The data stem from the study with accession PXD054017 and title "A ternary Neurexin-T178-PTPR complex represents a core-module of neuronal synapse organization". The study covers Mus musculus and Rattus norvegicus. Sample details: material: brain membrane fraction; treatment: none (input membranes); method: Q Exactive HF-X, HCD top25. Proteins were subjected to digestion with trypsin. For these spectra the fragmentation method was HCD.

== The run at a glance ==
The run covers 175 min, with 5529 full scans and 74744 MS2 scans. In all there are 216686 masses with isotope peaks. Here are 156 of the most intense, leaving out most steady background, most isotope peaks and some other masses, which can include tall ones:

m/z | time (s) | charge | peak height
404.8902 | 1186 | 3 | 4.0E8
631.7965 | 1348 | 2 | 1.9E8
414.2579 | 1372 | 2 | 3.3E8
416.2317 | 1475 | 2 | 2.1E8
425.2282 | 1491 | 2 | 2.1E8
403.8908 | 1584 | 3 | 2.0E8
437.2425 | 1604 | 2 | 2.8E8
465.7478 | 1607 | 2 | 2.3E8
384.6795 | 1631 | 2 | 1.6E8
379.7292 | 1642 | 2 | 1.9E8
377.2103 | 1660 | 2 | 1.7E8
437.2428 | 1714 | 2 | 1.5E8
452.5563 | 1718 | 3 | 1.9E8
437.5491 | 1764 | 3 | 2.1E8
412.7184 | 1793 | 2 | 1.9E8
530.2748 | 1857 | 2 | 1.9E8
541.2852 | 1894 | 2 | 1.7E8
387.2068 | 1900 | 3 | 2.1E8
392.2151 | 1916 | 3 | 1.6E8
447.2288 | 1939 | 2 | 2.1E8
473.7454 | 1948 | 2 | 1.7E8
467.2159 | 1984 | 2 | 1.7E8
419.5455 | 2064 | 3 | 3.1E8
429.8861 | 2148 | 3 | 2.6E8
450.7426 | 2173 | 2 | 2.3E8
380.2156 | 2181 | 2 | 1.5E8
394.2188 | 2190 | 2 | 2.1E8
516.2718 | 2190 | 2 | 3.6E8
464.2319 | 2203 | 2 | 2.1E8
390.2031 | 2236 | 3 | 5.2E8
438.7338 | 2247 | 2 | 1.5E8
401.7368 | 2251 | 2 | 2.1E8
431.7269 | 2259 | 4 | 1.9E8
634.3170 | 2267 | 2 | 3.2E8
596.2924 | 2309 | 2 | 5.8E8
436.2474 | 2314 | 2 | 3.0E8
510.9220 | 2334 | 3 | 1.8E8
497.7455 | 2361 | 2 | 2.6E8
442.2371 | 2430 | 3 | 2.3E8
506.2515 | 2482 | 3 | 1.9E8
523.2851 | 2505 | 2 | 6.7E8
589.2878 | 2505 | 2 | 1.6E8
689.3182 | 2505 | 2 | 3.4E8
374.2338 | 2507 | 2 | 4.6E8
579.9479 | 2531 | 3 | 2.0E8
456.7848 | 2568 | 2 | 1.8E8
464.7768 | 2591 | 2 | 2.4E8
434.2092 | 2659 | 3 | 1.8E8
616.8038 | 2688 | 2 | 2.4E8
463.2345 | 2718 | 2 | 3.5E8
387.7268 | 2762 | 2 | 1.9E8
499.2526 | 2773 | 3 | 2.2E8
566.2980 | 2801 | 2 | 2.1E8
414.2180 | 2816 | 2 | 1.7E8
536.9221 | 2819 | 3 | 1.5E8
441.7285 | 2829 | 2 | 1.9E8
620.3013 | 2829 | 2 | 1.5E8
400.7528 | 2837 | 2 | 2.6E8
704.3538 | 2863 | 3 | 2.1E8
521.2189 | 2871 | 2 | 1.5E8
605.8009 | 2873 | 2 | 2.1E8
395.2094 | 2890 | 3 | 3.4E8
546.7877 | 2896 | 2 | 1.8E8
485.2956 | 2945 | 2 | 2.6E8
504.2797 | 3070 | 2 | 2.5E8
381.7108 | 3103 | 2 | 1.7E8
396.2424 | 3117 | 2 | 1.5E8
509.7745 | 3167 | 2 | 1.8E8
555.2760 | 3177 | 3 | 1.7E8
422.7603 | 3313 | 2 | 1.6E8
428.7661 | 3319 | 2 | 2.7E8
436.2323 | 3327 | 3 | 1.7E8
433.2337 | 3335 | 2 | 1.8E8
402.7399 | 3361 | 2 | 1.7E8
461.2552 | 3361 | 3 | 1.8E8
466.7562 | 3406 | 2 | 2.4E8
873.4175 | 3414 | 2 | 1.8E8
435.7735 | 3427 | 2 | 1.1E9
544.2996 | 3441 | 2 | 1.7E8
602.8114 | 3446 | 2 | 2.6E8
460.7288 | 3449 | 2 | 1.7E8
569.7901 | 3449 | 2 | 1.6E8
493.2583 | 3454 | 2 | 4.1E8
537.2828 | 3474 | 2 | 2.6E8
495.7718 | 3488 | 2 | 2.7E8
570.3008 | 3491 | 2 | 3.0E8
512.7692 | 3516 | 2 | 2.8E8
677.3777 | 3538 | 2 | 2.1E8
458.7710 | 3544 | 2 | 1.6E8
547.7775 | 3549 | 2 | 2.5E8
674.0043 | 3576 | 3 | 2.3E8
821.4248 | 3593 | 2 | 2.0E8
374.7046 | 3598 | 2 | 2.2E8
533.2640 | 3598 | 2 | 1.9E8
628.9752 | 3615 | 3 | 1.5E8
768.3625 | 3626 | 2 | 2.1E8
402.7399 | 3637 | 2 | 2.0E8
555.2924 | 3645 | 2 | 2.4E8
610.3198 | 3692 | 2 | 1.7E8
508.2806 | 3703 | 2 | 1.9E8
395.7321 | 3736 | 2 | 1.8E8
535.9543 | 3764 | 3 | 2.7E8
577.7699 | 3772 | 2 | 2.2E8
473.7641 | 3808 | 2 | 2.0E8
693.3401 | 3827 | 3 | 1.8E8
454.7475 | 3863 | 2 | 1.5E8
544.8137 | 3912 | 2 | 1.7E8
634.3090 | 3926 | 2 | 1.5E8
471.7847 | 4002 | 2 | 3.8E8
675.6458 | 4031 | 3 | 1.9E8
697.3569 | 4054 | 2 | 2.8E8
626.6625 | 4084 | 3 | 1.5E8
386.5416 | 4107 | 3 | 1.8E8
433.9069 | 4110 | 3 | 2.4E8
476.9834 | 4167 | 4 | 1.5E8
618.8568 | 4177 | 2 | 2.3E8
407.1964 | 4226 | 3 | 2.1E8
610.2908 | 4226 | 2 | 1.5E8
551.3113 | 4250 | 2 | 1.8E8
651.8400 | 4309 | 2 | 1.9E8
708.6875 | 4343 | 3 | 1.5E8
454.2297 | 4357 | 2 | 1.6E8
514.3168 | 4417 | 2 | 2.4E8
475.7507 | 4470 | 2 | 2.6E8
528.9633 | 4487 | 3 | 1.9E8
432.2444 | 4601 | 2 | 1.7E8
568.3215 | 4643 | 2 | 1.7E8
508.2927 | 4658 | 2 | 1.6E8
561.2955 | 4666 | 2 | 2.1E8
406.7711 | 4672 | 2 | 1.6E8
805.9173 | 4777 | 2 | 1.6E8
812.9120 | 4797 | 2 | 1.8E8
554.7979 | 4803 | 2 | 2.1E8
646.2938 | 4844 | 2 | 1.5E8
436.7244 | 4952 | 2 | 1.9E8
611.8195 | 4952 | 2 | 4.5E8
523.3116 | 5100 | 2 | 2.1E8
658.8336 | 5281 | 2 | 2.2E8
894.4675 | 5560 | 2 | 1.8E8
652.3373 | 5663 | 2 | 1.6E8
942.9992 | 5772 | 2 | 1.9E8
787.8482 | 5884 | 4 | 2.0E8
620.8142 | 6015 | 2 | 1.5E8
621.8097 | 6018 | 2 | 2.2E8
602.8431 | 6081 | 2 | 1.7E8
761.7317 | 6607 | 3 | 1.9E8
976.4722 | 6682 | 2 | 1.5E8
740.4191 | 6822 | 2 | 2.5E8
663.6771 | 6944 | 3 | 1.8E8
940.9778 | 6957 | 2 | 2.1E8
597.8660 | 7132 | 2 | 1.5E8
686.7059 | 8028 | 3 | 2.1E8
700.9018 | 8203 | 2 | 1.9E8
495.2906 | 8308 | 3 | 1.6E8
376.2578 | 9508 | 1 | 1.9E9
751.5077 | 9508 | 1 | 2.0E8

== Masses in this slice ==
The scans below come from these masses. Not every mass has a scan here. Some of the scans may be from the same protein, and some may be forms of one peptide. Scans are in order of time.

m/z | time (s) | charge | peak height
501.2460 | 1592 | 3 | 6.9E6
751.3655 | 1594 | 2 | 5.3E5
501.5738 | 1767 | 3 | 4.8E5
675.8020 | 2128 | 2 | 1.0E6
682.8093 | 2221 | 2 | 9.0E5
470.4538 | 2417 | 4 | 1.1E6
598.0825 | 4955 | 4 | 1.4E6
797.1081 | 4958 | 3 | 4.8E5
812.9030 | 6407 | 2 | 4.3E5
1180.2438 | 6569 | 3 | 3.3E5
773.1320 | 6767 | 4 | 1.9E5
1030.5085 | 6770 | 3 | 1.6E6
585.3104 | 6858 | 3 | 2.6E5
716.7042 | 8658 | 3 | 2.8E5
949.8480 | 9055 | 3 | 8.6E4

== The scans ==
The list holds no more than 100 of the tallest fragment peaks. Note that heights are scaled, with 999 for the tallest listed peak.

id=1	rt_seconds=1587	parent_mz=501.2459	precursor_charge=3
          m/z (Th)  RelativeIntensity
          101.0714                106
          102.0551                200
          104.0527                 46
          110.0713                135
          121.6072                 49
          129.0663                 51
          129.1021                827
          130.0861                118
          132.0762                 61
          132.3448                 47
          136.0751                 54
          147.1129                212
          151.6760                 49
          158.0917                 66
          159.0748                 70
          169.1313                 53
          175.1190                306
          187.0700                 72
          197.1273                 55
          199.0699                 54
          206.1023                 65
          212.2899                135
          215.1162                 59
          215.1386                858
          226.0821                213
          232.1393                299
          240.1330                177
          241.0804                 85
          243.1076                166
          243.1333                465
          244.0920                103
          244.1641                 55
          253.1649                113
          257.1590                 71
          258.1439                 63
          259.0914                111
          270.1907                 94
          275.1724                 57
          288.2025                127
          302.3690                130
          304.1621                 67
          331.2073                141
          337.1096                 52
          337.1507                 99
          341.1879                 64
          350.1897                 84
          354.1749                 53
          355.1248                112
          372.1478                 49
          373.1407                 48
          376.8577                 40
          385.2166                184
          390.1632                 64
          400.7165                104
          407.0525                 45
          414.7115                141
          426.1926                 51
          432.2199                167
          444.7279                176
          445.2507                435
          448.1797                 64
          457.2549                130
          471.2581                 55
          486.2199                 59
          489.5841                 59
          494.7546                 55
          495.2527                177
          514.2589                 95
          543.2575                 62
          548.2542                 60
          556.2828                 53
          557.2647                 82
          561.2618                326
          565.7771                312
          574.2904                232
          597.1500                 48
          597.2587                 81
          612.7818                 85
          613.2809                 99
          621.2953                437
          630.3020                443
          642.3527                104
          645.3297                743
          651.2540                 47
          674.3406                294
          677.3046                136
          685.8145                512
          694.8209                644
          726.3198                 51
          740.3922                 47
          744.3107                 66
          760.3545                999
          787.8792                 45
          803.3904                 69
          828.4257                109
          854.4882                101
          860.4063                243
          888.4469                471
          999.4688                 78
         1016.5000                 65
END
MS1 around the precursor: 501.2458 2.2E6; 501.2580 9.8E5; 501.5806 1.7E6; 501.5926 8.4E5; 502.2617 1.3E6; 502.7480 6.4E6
Assigned peaks: {"175.1190": "y1 +R", "232.1393": "y2 +G", "331.2073": "y3 +V", "445.2507": "y4 +N", "574.2904": "y5 +E", "645.3297": "y6 +A", "760.3545": "y7 +D", "888.4469": "y8 +K", "444.7279": "y8++", "1016.5000": "y9 +Q", "565.7771": "y10++ +N", "630.3020": "y11++ +E", "694.8209": "y12++ +E", "243.1333": "b2 +IE", "486.2199": "b4 +EN", "158.0917": "y1-NH3", "215.1162": "y2-NH3", "556.2828": "y5-H2O", "557.2647": "y5-NH3", "999.4688": "y9-NH3", "621.2953": "y11-H2O++", "685.8145": "y12-H2O++", "215.1386": "a2", "159.0748": "int. DA-CO", "187.0700": "int. DA", "226.0821": "int. EN-H2O", "241.0804": "int. EE-H2O", "243.1076": "int. NQ", "244.0920": "int. EN", "257.1590": "int. QK", "259.0914": "int. EE", "372.1478": "int. ENQ", "101.0714": "immonium Q", "102.0551": "immonium E"}
Best candidate: IEENQKDAENVGR
Certainty: 99%

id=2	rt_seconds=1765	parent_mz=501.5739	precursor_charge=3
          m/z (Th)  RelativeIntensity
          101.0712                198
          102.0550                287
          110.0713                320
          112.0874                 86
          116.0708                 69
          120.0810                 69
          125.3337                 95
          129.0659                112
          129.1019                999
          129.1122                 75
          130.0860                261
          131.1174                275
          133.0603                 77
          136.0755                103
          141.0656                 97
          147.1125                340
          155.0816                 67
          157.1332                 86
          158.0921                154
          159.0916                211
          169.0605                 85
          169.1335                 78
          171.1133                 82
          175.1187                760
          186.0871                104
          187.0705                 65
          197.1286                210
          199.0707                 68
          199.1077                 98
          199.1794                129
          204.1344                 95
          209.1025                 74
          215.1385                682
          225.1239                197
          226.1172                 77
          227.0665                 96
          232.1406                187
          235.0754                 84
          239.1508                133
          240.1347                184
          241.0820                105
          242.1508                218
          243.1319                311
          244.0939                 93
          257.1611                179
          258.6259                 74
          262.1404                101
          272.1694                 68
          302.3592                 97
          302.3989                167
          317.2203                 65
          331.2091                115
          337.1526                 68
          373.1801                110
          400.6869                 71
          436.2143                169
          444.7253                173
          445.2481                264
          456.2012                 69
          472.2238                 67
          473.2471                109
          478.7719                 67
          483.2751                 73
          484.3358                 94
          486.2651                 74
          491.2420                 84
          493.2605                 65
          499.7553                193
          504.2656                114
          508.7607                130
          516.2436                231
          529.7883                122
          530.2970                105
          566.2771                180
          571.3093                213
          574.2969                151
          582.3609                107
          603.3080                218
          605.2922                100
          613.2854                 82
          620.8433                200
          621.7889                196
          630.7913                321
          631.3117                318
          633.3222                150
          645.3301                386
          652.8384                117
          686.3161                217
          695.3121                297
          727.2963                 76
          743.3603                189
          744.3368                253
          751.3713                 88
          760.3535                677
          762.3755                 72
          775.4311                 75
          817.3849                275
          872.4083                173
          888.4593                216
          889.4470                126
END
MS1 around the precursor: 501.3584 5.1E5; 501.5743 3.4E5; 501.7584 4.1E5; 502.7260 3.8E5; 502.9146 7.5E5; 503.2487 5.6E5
Against scan 1, the neutral mass is about 0.98 Da heavier. Recurring here: scan 1's y2, y3, y4, y5, y6, y7, y8 and y8++. Moved by the same mass, divided by the ion's charge: that scan's y10++ to 566.2771, y11++ to 630.7913, y12++ to 695.3121.
Assigned peaks: {"175.1187": "y1 +R", "232.1406": "y2 +G", "331.2091": "y3 +V", "445.2481": "y4 +N", "574.2969": "y5 +E", "645.3301": "y6 +A", "760.3535": "y7 +D", "888.4593": "y8 +K", "444.7253": "y8++", "508.7607": "y9++ +Q", "566.2771": "y10++ +N(deam)", "630.7913": "y11++ +E", "695.3121": "y12++ +E", "243.1319": "b2 +IE", "743.3603": "b6", "158.0921": "y1-NH3", "436.2143": "y8-NH3++", "499.7553": "y9-H2O++", "621.7889": "y11-H2O++", "686.3161": "y12-H2O++", "225.1239": "b2-H2O", "456.2012": "b8-H2O++", "215.1385": "a2", "101.0712": "immonium Q", "102.0550": "immonium E", "112.0874": "immonium R-NH3", "129.1122": "immonium R"}
Best candidate: IEEN(deam)QKDAENVGR
Certainty: 90%
Lower-ranked matches: IEENQ(deam)KDAENVGR (confidence 10%)

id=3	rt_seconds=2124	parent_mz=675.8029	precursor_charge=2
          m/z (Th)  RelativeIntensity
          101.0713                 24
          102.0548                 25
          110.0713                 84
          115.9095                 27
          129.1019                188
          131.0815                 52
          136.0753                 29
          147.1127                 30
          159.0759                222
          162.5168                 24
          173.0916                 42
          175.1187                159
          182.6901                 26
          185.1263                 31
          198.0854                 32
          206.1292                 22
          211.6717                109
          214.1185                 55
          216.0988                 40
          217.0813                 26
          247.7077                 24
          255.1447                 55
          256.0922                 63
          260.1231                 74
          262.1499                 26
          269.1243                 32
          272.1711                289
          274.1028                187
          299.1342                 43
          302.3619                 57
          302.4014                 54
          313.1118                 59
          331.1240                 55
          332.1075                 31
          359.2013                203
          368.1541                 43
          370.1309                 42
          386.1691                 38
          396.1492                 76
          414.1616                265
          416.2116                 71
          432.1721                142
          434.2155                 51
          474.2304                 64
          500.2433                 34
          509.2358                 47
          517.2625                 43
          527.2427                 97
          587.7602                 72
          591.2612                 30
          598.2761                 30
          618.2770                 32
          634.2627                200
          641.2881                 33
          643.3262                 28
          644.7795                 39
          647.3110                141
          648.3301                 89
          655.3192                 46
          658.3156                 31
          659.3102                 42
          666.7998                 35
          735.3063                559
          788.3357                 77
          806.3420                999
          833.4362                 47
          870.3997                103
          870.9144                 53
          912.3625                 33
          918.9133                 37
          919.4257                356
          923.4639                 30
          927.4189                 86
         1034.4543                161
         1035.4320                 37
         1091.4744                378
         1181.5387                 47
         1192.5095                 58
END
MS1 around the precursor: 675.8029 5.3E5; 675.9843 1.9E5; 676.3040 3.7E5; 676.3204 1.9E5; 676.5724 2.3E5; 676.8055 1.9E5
Assigned peaks: {"175.1187": "y1 +R", "272.1711": "y2 +P", "359.2013": "y3 +S", "474.2304": "y4 +D", "634.2627": "y5 +C(cam)", "735.3063": "y6 +T", "368.1541": "y6++", "806.3420": "y7 +A", "919.4257": "y8 +I", "1034.4543": "y9 +D", "1091.4744": "y10 +G", "1192.5095": "y11 +T", "159.0759": "b2 +TG", "260.1231": "b3 +T", "432.1721": "b5 +GD", "255.1447": "y2-NH3", "788.3357": "y7-H2O", "587.7602": "y11-H2O++", "299.1342": "b4-H2O", "414.1616": "b5-H2O", "527.2427": "b6-H2O", "598.2761": "b7-H2O", "131.0815": "a2", "666.7998": "precursor-H2O++", "173.0916": "int. AT", "185.1263": "int. IA", "198.0854": "int. GTG-H2O", "216.0988": "int. GTG", "256.0922": "int. TGD-H2O", "274.1028": "int. TGD", "331.1240": "int. GTGD"}
Best candidate: TGTGDIATC(cam)DSPR
Certainty: 99%

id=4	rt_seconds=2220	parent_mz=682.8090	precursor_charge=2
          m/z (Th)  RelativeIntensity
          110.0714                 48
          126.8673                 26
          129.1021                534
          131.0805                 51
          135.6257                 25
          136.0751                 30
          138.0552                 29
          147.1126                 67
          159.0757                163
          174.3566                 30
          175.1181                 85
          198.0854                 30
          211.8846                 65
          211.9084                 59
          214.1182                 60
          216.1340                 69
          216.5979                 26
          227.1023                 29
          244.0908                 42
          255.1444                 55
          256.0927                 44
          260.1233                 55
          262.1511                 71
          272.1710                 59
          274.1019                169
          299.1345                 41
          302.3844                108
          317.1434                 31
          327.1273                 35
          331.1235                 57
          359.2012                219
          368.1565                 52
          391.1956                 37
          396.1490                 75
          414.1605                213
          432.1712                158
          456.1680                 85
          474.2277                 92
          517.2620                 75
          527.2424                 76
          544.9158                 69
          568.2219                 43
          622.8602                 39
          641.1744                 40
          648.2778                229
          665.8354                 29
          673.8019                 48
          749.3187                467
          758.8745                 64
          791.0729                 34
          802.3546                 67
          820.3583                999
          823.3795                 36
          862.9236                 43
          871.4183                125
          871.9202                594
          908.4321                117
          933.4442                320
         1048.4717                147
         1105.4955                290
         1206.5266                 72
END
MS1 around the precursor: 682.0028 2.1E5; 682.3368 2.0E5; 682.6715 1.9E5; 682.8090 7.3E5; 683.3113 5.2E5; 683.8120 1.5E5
Against scan 3, this peptide measures about 14.01 Da heavier. The peaks in common include that scan's b2, b3, b5, y1, y2, y3 and y4. Shifted by that mass: that scan's y5 to 648.2778, y6 to 749.3187, y7 to 820.3583, y8 to 933.4442, y9 to 1048.4717.
Assigned peaks: {"175.1181": "y1 +R", "272.1710": "y2 +P", "359.2012": "y3 +S", "474.2277": "y4 +D", "648.2778": "y5 +C(pam)", "749.3187": "y6 +T", "820.3583": "y7 +A", "933.4442": "y8 +I", "1048.4717": "y9 +D", "1105.4955": "y10 +G", "1206.5266": "y11 +T", "159.0757": "b2 +TG", "260.1233": "b3 +T", "317.1434": "b4 +G", "432.1712": "b5 +D", "255.1444": "y2-NH3", "802.3546": "y7-H2O", "299.1345": "b4-H2O", "414.1605": "b5-H2O", "527.2424": "b6-H2O", "131.0805": "a2", "673.8019": "precursor-H2O++", "256.0927": "int. TGD-H2O", "274.1019": "int. TGD", "331.1235": "int. GTGD"}
Best candidate: TGTGDIATC(pam)DSPR
Certainty: 90%

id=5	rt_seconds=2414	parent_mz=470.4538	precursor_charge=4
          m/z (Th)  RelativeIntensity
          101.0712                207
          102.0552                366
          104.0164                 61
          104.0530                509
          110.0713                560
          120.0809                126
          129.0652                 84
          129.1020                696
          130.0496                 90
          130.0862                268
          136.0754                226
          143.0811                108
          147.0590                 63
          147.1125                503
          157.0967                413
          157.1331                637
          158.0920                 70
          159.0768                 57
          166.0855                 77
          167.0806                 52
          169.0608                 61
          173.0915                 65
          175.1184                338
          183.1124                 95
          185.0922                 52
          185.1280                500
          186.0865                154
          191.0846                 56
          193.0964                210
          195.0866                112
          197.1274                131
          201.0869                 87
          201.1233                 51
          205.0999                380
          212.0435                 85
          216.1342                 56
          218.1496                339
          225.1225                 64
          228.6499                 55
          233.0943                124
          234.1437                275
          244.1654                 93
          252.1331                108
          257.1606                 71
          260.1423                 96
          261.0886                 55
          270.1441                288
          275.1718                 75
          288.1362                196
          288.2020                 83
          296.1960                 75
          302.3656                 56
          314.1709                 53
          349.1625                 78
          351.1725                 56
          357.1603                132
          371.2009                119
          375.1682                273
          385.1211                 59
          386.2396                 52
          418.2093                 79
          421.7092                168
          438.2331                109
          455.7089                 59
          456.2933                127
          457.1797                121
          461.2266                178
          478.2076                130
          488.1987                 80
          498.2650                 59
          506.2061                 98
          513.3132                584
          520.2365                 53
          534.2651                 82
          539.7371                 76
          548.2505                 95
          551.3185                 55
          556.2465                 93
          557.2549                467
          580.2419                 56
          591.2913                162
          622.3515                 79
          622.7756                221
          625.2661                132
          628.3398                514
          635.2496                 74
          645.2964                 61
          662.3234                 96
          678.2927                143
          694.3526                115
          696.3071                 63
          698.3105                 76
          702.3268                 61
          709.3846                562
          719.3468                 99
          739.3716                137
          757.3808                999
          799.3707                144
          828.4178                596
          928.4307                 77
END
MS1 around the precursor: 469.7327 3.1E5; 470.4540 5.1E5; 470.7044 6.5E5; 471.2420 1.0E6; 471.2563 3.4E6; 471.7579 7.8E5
Assigned peaks: {"147.1125": "y1 +K", "234.1437": "y2 +S", "371.2009": "y3 +H", "534.2651": "y4 +Y", "662.3234": "y5 +Q", "928.4307": "y7 +EH", "557.2549": "y9++ +GQ", "622.7756": "y10++ +M", "288.1362": "b2 +LC(pam)", "375.1682": "b3 +S", "506.2061": "b4 +M", "635.2496": "b5 +E", "129.1020": "y1-H2O", "130.0862": "y1-NH3", "216.1342": "y2-H2O", "645.2964": "y5-NH3", "455.7089": "y7-H2O++", "520.2365": "y8-NH3++", "548.2505": "y9-H2O++", "678.2927": "y11-H2O++", "357.1603": "b3-H2O", "488.1987": "b4-H2O", "260.1423": "a2", "478.2076": "a4", "101.0712": "immonium Q", "102.0552": "immonium E", "104.0530": "immonium M", "110.0713": "immonium H", "136.0754": "immonium Y"}
Best candidate: LC(pam)SMEMGQEHQYHSK
Certainty: 70%

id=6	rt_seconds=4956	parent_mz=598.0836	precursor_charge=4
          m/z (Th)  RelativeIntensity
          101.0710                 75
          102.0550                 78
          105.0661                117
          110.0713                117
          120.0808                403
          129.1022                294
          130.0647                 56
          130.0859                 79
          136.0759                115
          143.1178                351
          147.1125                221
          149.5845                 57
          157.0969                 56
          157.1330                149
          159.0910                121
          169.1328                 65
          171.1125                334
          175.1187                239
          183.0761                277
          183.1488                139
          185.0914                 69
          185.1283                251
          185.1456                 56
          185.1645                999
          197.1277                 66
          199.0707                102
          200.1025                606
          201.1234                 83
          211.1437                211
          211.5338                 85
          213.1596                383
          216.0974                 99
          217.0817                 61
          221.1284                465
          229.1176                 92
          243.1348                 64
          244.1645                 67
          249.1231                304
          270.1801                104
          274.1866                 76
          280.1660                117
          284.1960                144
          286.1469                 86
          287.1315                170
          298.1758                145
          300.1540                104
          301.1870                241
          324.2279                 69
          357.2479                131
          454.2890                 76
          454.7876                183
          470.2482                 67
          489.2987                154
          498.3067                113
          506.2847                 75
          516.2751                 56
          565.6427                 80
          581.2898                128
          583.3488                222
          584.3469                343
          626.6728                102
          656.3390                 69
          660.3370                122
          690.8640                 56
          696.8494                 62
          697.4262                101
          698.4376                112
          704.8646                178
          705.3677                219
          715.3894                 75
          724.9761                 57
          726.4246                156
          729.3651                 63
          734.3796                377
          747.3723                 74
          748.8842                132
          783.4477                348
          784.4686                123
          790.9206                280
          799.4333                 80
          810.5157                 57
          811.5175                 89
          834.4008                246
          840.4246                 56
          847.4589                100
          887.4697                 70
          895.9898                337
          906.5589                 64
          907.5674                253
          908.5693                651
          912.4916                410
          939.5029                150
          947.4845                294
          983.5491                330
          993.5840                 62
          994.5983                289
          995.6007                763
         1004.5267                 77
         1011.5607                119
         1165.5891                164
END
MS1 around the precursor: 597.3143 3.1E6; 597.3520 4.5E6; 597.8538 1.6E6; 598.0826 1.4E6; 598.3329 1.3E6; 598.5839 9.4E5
Assigned peaks: {"147.1125": "y1 +K", "301.1870": "y3 +PG", "516.2751": "y5 +NT", "1165.5891": "y11", "690.8640": "y13++ +SK", "734.3796": "y14++ +S", "790.9206": "y15++ +I", "847.4589": "y16++ +L", "895.9898": "y17++ +P", "939.5029": "y18++ +S", "626.6728": "y18+++", "213.1596": "b2 +VL", "270.1801": "b3 +G", "129.1022": "y1-H2O", "130.0859": "y1-NH3", "887.4697": "y17-NH3++", "185.1645": "a2", "280.1660": "int. SPL-H2O", "298.1758": "int. SPL", "300.1540": "int. GLE", "324.2279": "int. PLI", "101.0710": "immonium Q", "102.0550": "immonium E", "110.0713": "immonium H"}
Best candidate: VLGLESPLISSKPQSHSLNTPGK
Certainty: 99%
Looks chimeric with: ALVEGPLNNLR [z=2] - y1 175.1187, b2 185.1283, b3 284.1960, y6 726.4246, y7 783.4477, y8 912.4916, y9 1011.5607

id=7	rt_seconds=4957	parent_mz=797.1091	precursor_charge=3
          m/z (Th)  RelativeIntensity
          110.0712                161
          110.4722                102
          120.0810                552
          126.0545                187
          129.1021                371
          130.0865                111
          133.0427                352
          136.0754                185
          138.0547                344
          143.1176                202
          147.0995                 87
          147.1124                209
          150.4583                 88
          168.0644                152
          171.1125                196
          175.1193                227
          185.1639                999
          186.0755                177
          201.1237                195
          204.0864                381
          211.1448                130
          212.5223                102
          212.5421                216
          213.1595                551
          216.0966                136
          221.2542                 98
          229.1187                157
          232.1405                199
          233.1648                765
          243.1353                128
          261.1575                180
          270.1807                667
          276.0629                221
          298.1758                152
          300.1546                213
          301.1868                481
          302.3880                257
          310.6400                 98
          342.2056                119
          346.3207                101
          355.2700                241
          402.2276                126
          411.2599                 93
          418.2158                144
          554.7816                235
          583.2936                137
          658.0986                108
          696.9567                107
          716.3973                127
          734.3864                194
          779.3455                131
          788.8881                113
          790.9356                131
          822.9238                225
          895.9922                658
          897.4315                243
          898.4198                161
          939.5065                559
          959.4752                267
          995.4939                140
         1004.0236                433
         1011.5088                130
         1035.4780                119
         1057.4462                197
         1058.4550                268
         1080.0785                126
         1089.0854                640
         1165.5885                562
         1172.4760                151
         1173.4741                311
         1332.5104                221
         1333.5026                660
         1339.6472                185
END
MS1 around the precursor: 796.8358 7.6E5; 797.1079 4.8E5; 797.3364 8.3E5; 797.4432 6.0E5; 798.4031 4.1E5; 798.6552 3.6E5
Same neutral mass as scan 6, in a different charge state and at about the same time. The peaks in common include scan 6's b3, y1, y3, y11, y14++, y15++, y17++ and y18++.
Assigned peaks: {"147.1124": "y1 +K", "301.1868": "y3 +PG", "402.2276": "y4 +T", "716.3973": "y7 +SLN", "1165.5885": "y11", "583.2936": "y11++", "734.3864": "y14++ +SSK", "790.9356": "y15++ +I", "895.9922": "y17++ +PL", "939.5065": "y18++ +S", "1004.0236": "y19++ +E", "1089.0854": "y21++ +GL", "213.1595": "b2 +VL", "270.1807": "b3 +G", "129.1021": "y1-H2O", "130.0865": "y1-NH3", "418.2158": "y8-H2O++", "995.4939": "y19-NH3++", "1080.0785": "y21-H2O++", "185.1639": "a2", "298.1758": "int. SPL", "300.1546": "int. GLE", "411.2599": "int. SPLI", "110.0712": "immonium H"}
Best candidate: VLGLESPLISSKPQSHSLNTPGK
Certainty: 99%

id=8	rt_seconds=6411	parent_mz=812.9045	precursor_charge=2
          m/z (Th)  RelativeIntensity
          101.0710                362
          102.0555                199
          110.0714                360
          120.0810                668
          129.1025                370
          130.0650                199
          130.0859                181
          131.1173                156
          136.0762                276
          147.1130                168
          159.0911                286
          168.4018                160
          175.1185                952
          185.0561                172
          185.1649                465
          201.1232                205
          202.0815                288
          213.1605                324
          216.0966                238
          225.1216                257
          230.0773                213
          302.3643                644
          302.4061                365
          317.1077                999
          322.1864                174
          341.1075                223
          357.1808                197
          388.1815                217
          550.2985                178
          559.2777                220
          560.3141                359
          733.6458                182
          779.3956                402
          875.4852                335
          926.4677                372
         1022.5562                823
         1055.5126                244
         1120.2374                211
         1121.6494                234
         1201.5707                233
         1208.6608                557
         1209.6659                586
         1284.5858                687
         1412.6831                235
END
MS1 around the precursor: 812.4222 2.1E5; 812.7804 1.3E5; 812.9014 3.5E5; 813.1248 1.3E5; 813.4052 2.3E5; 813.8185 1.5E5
Assigned peaks: {"175.1185": "y1 +R", "322.1864": "y2 +F", "550.2985": "y4 +DL", "779.3956": "y6 +TQ", "926.4677": "y7 +F", "1055.5126": "y8 +E", "1284.5858": "y10 +ND", "213.1605": "b2 +VL", "185.1649": "a2", "357.1808": "int. QDL", "101.0710": "immonium Q", "102.0555": "immonium E", "120.0810": "immonium F"}
Best candidate: VLQNDEFTQDLFR
Certainty: 99%

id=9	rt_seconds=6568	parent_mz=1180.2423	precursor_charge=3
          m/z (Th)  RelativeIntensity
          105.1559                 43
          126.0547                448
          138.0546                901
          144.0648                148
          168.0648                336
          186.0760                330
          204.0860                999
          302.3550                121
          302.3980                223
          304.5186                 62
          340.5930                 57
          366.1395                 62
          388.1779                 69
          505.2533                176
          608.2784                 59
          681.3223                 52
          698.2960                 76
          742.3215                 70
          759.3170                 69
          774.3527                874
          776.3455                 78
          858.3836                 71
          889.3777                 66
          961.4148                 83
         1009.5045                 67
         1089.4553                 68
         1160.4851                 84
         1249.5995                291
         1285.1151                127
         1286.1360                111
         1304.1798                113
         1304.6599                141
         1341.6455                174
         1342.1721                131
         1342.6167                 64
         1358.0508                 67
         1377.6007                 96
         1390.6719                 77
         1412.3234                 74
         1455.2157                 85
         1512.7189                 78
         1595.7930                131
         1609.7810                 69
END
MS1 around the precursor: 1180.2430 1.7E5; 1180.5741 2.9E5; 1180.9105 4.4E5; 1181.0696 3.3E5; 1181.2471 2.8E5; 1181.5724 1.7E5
Assigned peaks: {"505.2533": "y4", "774.3527": "y7 +PGD", "889.3777": "y8 +D", "1089.4553": "y10 +EA", "1160.4851": "y11 +A", "1390.6719": "y27++", "388.1779": "b5", "759.3170": "b9", "858.3836": "b10 +V"}
Best candidate: ATGSAQDGAVIAPSRPLGDALTLSEAEADPGDGLC(cam)R
Certainty: 60%

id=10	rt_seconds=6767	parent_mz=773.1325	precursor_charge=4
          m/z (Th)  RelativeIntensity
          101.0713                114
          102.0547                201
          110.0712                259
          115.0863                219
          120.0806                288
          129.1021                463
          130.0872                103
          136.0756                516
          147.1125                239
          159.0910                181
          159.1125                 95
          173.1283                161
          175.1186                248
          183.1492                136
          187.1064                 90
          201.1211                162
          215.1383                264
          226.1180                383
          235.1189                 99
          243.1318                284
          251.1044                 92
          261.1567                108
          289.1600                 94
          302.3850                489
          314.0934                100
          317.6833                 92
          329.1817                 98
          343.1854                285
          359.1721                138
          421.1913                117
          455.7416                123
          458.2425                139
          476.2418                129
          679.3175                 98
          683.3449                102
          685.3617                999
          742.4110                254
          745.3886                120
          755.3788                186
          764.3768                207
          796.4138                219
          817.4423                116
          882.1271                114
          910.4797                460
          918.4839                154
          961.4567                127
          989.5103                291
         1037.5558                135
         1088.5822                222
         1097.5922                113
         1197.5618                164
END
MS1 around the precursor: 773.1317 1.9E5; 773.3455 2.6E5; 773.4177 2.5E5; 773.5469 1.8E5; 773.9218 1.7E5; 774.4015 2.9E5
Assigned peaks: {"175.1186": "y1 +R", "289.1600": "y3 +GG", "685.3617": "y7", "343.1854": "y7++", "910.4797": "y9 +PQ", "455.7416": "y9++", "329.1817": "b3 +KAE", "683.3449": "b6 +PQE", "796.4138": "b7 +L", "1037.5558": "b9 +LQ", "101.0713": "immonium Q", "102.0547": "immonium E", "136.0756": "immonium Y"}
Best candidate: KAEPQELLQLDGYTVDYTDPQPGLEGGR
Certainty: 90%

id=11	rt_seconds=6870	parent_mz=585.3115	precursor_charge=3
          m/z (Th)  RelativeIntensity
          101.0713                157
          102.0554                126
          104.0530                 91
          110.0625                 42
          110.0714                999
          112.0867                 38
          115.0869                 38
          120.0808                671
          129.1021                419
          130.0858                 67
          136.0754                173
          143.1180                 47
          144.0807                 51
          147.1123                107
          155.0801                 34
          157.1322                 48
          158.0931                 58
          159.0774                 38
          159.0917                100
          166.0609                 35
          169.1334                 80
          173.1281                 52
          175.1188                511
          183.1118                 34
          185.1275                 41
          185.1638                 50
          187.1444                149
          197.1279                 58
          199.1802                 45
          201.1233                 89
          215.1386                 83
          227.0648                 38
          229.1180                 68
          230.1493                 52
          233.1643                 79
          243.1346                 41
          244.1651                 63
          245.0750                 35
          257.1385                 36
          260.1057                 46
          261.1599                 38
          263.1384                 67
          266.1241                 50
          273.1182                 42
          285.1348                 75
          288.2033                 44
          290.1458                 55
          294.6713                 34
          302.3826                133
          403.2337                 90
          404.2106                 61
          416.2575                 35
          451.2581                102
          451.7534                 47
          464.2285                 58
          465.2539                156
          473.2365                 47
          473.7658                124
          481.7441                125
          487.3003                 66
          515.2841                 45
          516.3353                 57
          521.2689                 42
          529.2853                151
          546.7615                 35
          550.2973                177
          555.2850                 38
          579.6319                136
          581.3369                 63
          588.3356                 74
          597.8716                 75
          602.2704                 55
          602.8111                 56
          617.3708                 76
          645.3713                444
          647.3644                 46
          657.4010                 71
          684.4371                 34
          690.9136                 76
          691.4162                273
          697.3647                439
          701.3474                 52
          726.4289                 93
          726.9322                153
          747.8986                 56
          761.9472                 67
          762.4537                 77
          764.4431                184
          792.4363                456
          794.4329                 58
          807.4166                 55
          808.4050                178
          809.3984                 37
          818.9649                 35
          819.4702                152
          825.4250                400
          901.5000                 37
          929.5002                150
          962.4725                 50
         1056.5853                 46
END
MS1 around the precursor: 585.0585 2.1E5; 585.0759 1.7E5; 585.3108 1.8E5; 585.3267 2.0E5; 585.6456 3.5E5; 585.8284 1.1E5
Assigned peaks: {"175.1188": "y1 +R", "290.1458": "y2 +D", "550.2973": "y4 +FL", "697.3647": "y5 +F", "825.4250": "y6 +Q", "962.4725": "y7 +H", "481.7441": "y7++", "555.2850": "y8++ +F", "516.3353": "b4", "645.3713": "b5 +E", "792.4363": "b6 +F", "929.5002": "b7 +H", "465.2539": "b7++", "529.2853": "b8++ +Q", "602.8111": "b9++ +F", "158.0931": "y1-NH3", "273.1182": "y2-NH3", "807.4166": "y6-H2O", "808.4050": "y6-NH3", "404.2106": "y6-H2O++", "473.2365": "y7-NH3++", "546.7615": "y8-NH3++", "120.0808": "b2-NH3++", "617.3708": "a5", "764.4431": "a6", "901.5000": "a7", "579.6319": "precursor-NH3+++", "201.1233": "int. LD-CO", "215.1386": "int. LE-CO", "229.1180": "int. LD", "233.1643": "int. FL-CO", "243.1346": "int. LE", "257.1385": "int. FH-CO", "261.1599": "int. FL", "266.1241": "int. HQ", "285.1348": "int. FH", "101.0713": "immonium Q", "102.0554": "immonium E", "110.0714": "immonium H", "112.0867": "immonium R-NH3", "809.3984": "y6-NH3 isotope"}
Best candidate: RVFLEFHQFFLDR
Certainty: 99%

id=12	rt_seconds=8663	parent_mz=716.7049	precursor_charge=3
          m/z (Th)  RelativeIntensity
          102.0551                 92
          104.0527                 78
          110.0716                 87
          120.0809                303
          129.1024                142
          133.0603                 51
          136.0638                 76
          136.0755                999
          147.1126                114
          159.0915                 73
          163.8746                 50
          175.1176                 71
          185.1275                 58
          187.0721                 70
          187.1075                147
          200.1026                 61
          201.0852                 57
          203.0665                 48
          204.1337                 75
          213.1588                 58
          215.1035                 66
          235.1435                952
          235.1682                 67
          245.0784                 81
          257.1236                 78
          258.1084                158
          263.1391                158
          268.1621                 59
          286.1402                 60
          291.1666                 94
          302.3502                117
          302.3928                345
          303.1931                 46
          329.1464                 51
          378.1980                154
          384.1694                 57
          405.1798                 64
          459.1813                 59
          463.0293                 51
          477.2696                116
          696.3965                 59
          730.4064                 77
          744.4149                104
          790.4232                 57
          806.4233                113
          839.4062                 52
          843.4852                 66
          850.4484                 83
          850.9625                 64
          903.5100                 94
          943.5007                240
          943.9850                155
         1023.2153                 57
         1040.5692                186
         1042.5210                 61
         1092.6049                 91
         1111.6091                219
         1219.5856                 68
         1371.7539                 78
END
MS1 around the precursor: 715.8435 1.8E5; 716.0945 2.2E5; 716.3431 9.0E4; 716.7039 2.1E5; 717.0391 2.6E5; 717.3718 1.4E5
Assigned peaks: {"147.1126": "y1 +K", "204.1337": "y2 +G", "291.1666": "y3 +S", "378.1980": "y4 +S", "477.2696": "y5 +V", "790.4232": "y8 +EAI", "903.5100": "y9 +L", "1040.5692": "y10 +H", "1111.6091": "y11 +A", "1371.7539": "y13 +FI", "850.4484": "y16++ +AQE", "943.5007": "y18++ +DA", "263.1391": "b2 +YV", "129.1024": "y1-H2O", "187.1075": "y2-NH3", "806.4233": "y15-NH3++", "235.1435": "a2", "185.1275": "int. IA", "187.0721": "int. DA", "200.1026": "int. AQ", "201.0852": "int. EA", "213.1588": "int. IV", "215.1035": "int. VD", "258.1084": "int. QE", "286.1402": "int. VDA", "329.1464": "int. AQE", "405.1798": "int. QEF", "102.0551": "immonium E", "110.0716": "immonium H", "120.0809": "immonium F", "136.0755": "immonium Y", "850.9625": "y16++ isotope"}
Best candidate: YVDAAQEFIAHLEAIVSSGK
Certainty: 99%
Looks chimeric with: AGQVVQIPVAEIVVGDIAQIK [z=3] - b3 257.1236, b7 696.3965, y7 744.4149, y8 843.4852, b11 1092.6049

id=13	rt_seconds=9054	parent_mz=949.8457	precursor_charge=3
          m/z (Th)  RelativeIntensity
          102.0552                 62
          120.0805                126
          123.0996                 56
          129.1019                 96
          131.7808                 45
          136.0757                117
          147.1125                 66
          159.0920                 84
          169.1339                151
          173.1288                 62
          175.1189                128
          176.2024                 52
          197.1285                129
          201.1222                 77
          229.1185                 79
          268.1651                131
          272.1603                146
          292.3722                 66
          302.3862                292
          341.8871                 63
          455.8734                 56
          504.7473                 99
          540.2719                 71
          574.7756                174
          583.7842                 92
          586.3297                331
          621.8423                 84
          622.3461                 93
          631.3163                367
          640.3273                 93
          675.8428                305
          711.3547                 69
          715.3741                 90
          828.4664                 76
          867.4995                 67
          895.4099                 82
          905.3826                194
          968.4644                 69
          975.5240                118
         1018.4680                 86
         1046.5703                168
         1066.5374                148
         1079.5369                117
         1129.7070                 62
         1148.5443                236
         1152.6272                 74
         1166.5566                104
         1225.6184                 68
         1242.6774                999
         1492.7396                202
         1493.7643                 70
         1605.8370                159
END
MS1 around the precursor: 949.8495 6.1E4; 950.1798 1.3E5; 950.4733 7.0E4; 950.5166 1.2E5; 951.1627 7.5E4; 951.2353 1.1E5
Assigned peaks: {"175.1189": "y1 +R", "586.3297": "y5", "715.3741": "y6 +E", "828.4664": "y7 +L", "975.5240": "y8 +F", "1046.5703": "y9 +A", "1242.6774": "y11 +PV", "621.8423": "y11++", "895.4099": "b8", "504.7473": "b9++ +L", "1079.5369": "b10 +A", "540.2719": "b10++", "1166.5566": "b11 +S", "583.7842": "b11++", "640.3273": "b12++ +L", "675.8428": "b13++ +A", "711.3547": "b14++ +A", "1492.7396": "b15 +A", "1605.8370": "b16 +I", "1148.5443": "b11-H2O", "574.7756": "b11-H2O++", "631.3163": "b12-H2O++", "169.1339": "int. PV-CO", "173.1288": "int. SL-CO", "197.1285": "int. PV", "201.1222": "int. SL", "268.1651": "int. PVA", "272.1603": "int. LAS", "102.0552": "immonium E", "120.0805": "immonium F", "622.3461": "y11++ isotope", "1493.7643": "b15 isotope"}
Best candidate: (pyro)-QRPALGEC(cam)LASLAAAIPVAFLEPSLNR
Certainty: 99%

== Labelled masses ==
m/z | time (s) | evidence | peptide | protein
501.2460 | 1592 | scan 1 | IEENQKDAENVGR | Cadps
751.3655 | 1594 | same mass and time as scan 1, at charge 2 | IEENQKDAENVGR | Cadps
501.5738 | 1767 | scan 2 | IEEN(deam)QKDAENVGR (site uncertain) | Cadps
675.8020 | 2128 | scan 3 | TGTGDIATC(cam)DSPR | Arhgef12
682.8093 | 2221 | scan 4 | TGTGDIATC(pam)DSPR | Arhgef12
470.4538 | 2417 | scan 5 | LC(pam)SMEMGQEHQYHSK (uncertain) | Cadps, if the peptide is right
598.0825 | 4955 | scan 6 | VLGLESPLISSKPQSHSLNTPGK | Arhgef12
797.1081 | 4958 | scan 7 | VLGLESPLISSKPQSHSLNTPGK | Arhgef12
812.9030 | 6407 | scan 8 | VLQNDEFTQDLFR | Ryr3
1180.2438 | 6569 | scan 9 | ATGSAQDGAVIAPSRPLGDALTLSEAEADPGDGLC(cam)R (uncertain) | Arhgef12, if the peptide is right
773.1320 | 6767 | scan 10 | KAEPQELLQLDGYTVDYTDPQPGLEGGR | Cadps
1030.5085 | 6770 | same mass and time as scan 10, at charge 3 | KAEPQELLQLDGYTVDYTDPQPGLEGGR | Cadps
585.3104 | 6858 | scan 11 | RVFLEFHQFFLDR | Arhgef12
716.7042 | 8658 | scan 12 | YVDAAQEFIAHLEAIVSSGK | Ryr3
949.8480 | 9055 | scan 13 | (pyro)-QRPALGEC(cam)LASLAAAIPVAFLEPSLNR | Ryr3

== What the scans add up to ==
- Scans 1, 2 and 10: 2 peptides of Calcium-dependent secretion activator 1 (Cadps, Q80TJ1). These scans cover residues 561-588 and 861-873 of its 1355 residues. Scan 5 may belong here too.
- Scans 3, 4, 6, 7 and 11: 3 peptides of Rho guanine nucleotide exchange factor 12 (Arhgef12, Q8R4H2). These scans cover residues 420-432, 1180-1202 and 1317-1329 of its 1543 residues. Scan 9 may belong here too.
- Scans 8, 12 and 13: 3 peptides of Ryanodine receptor 3 (Ryr3, A2AGL3). These scans cover residues 2825-2844, 3045-3071 and 3718-3730 of its 4863 residues.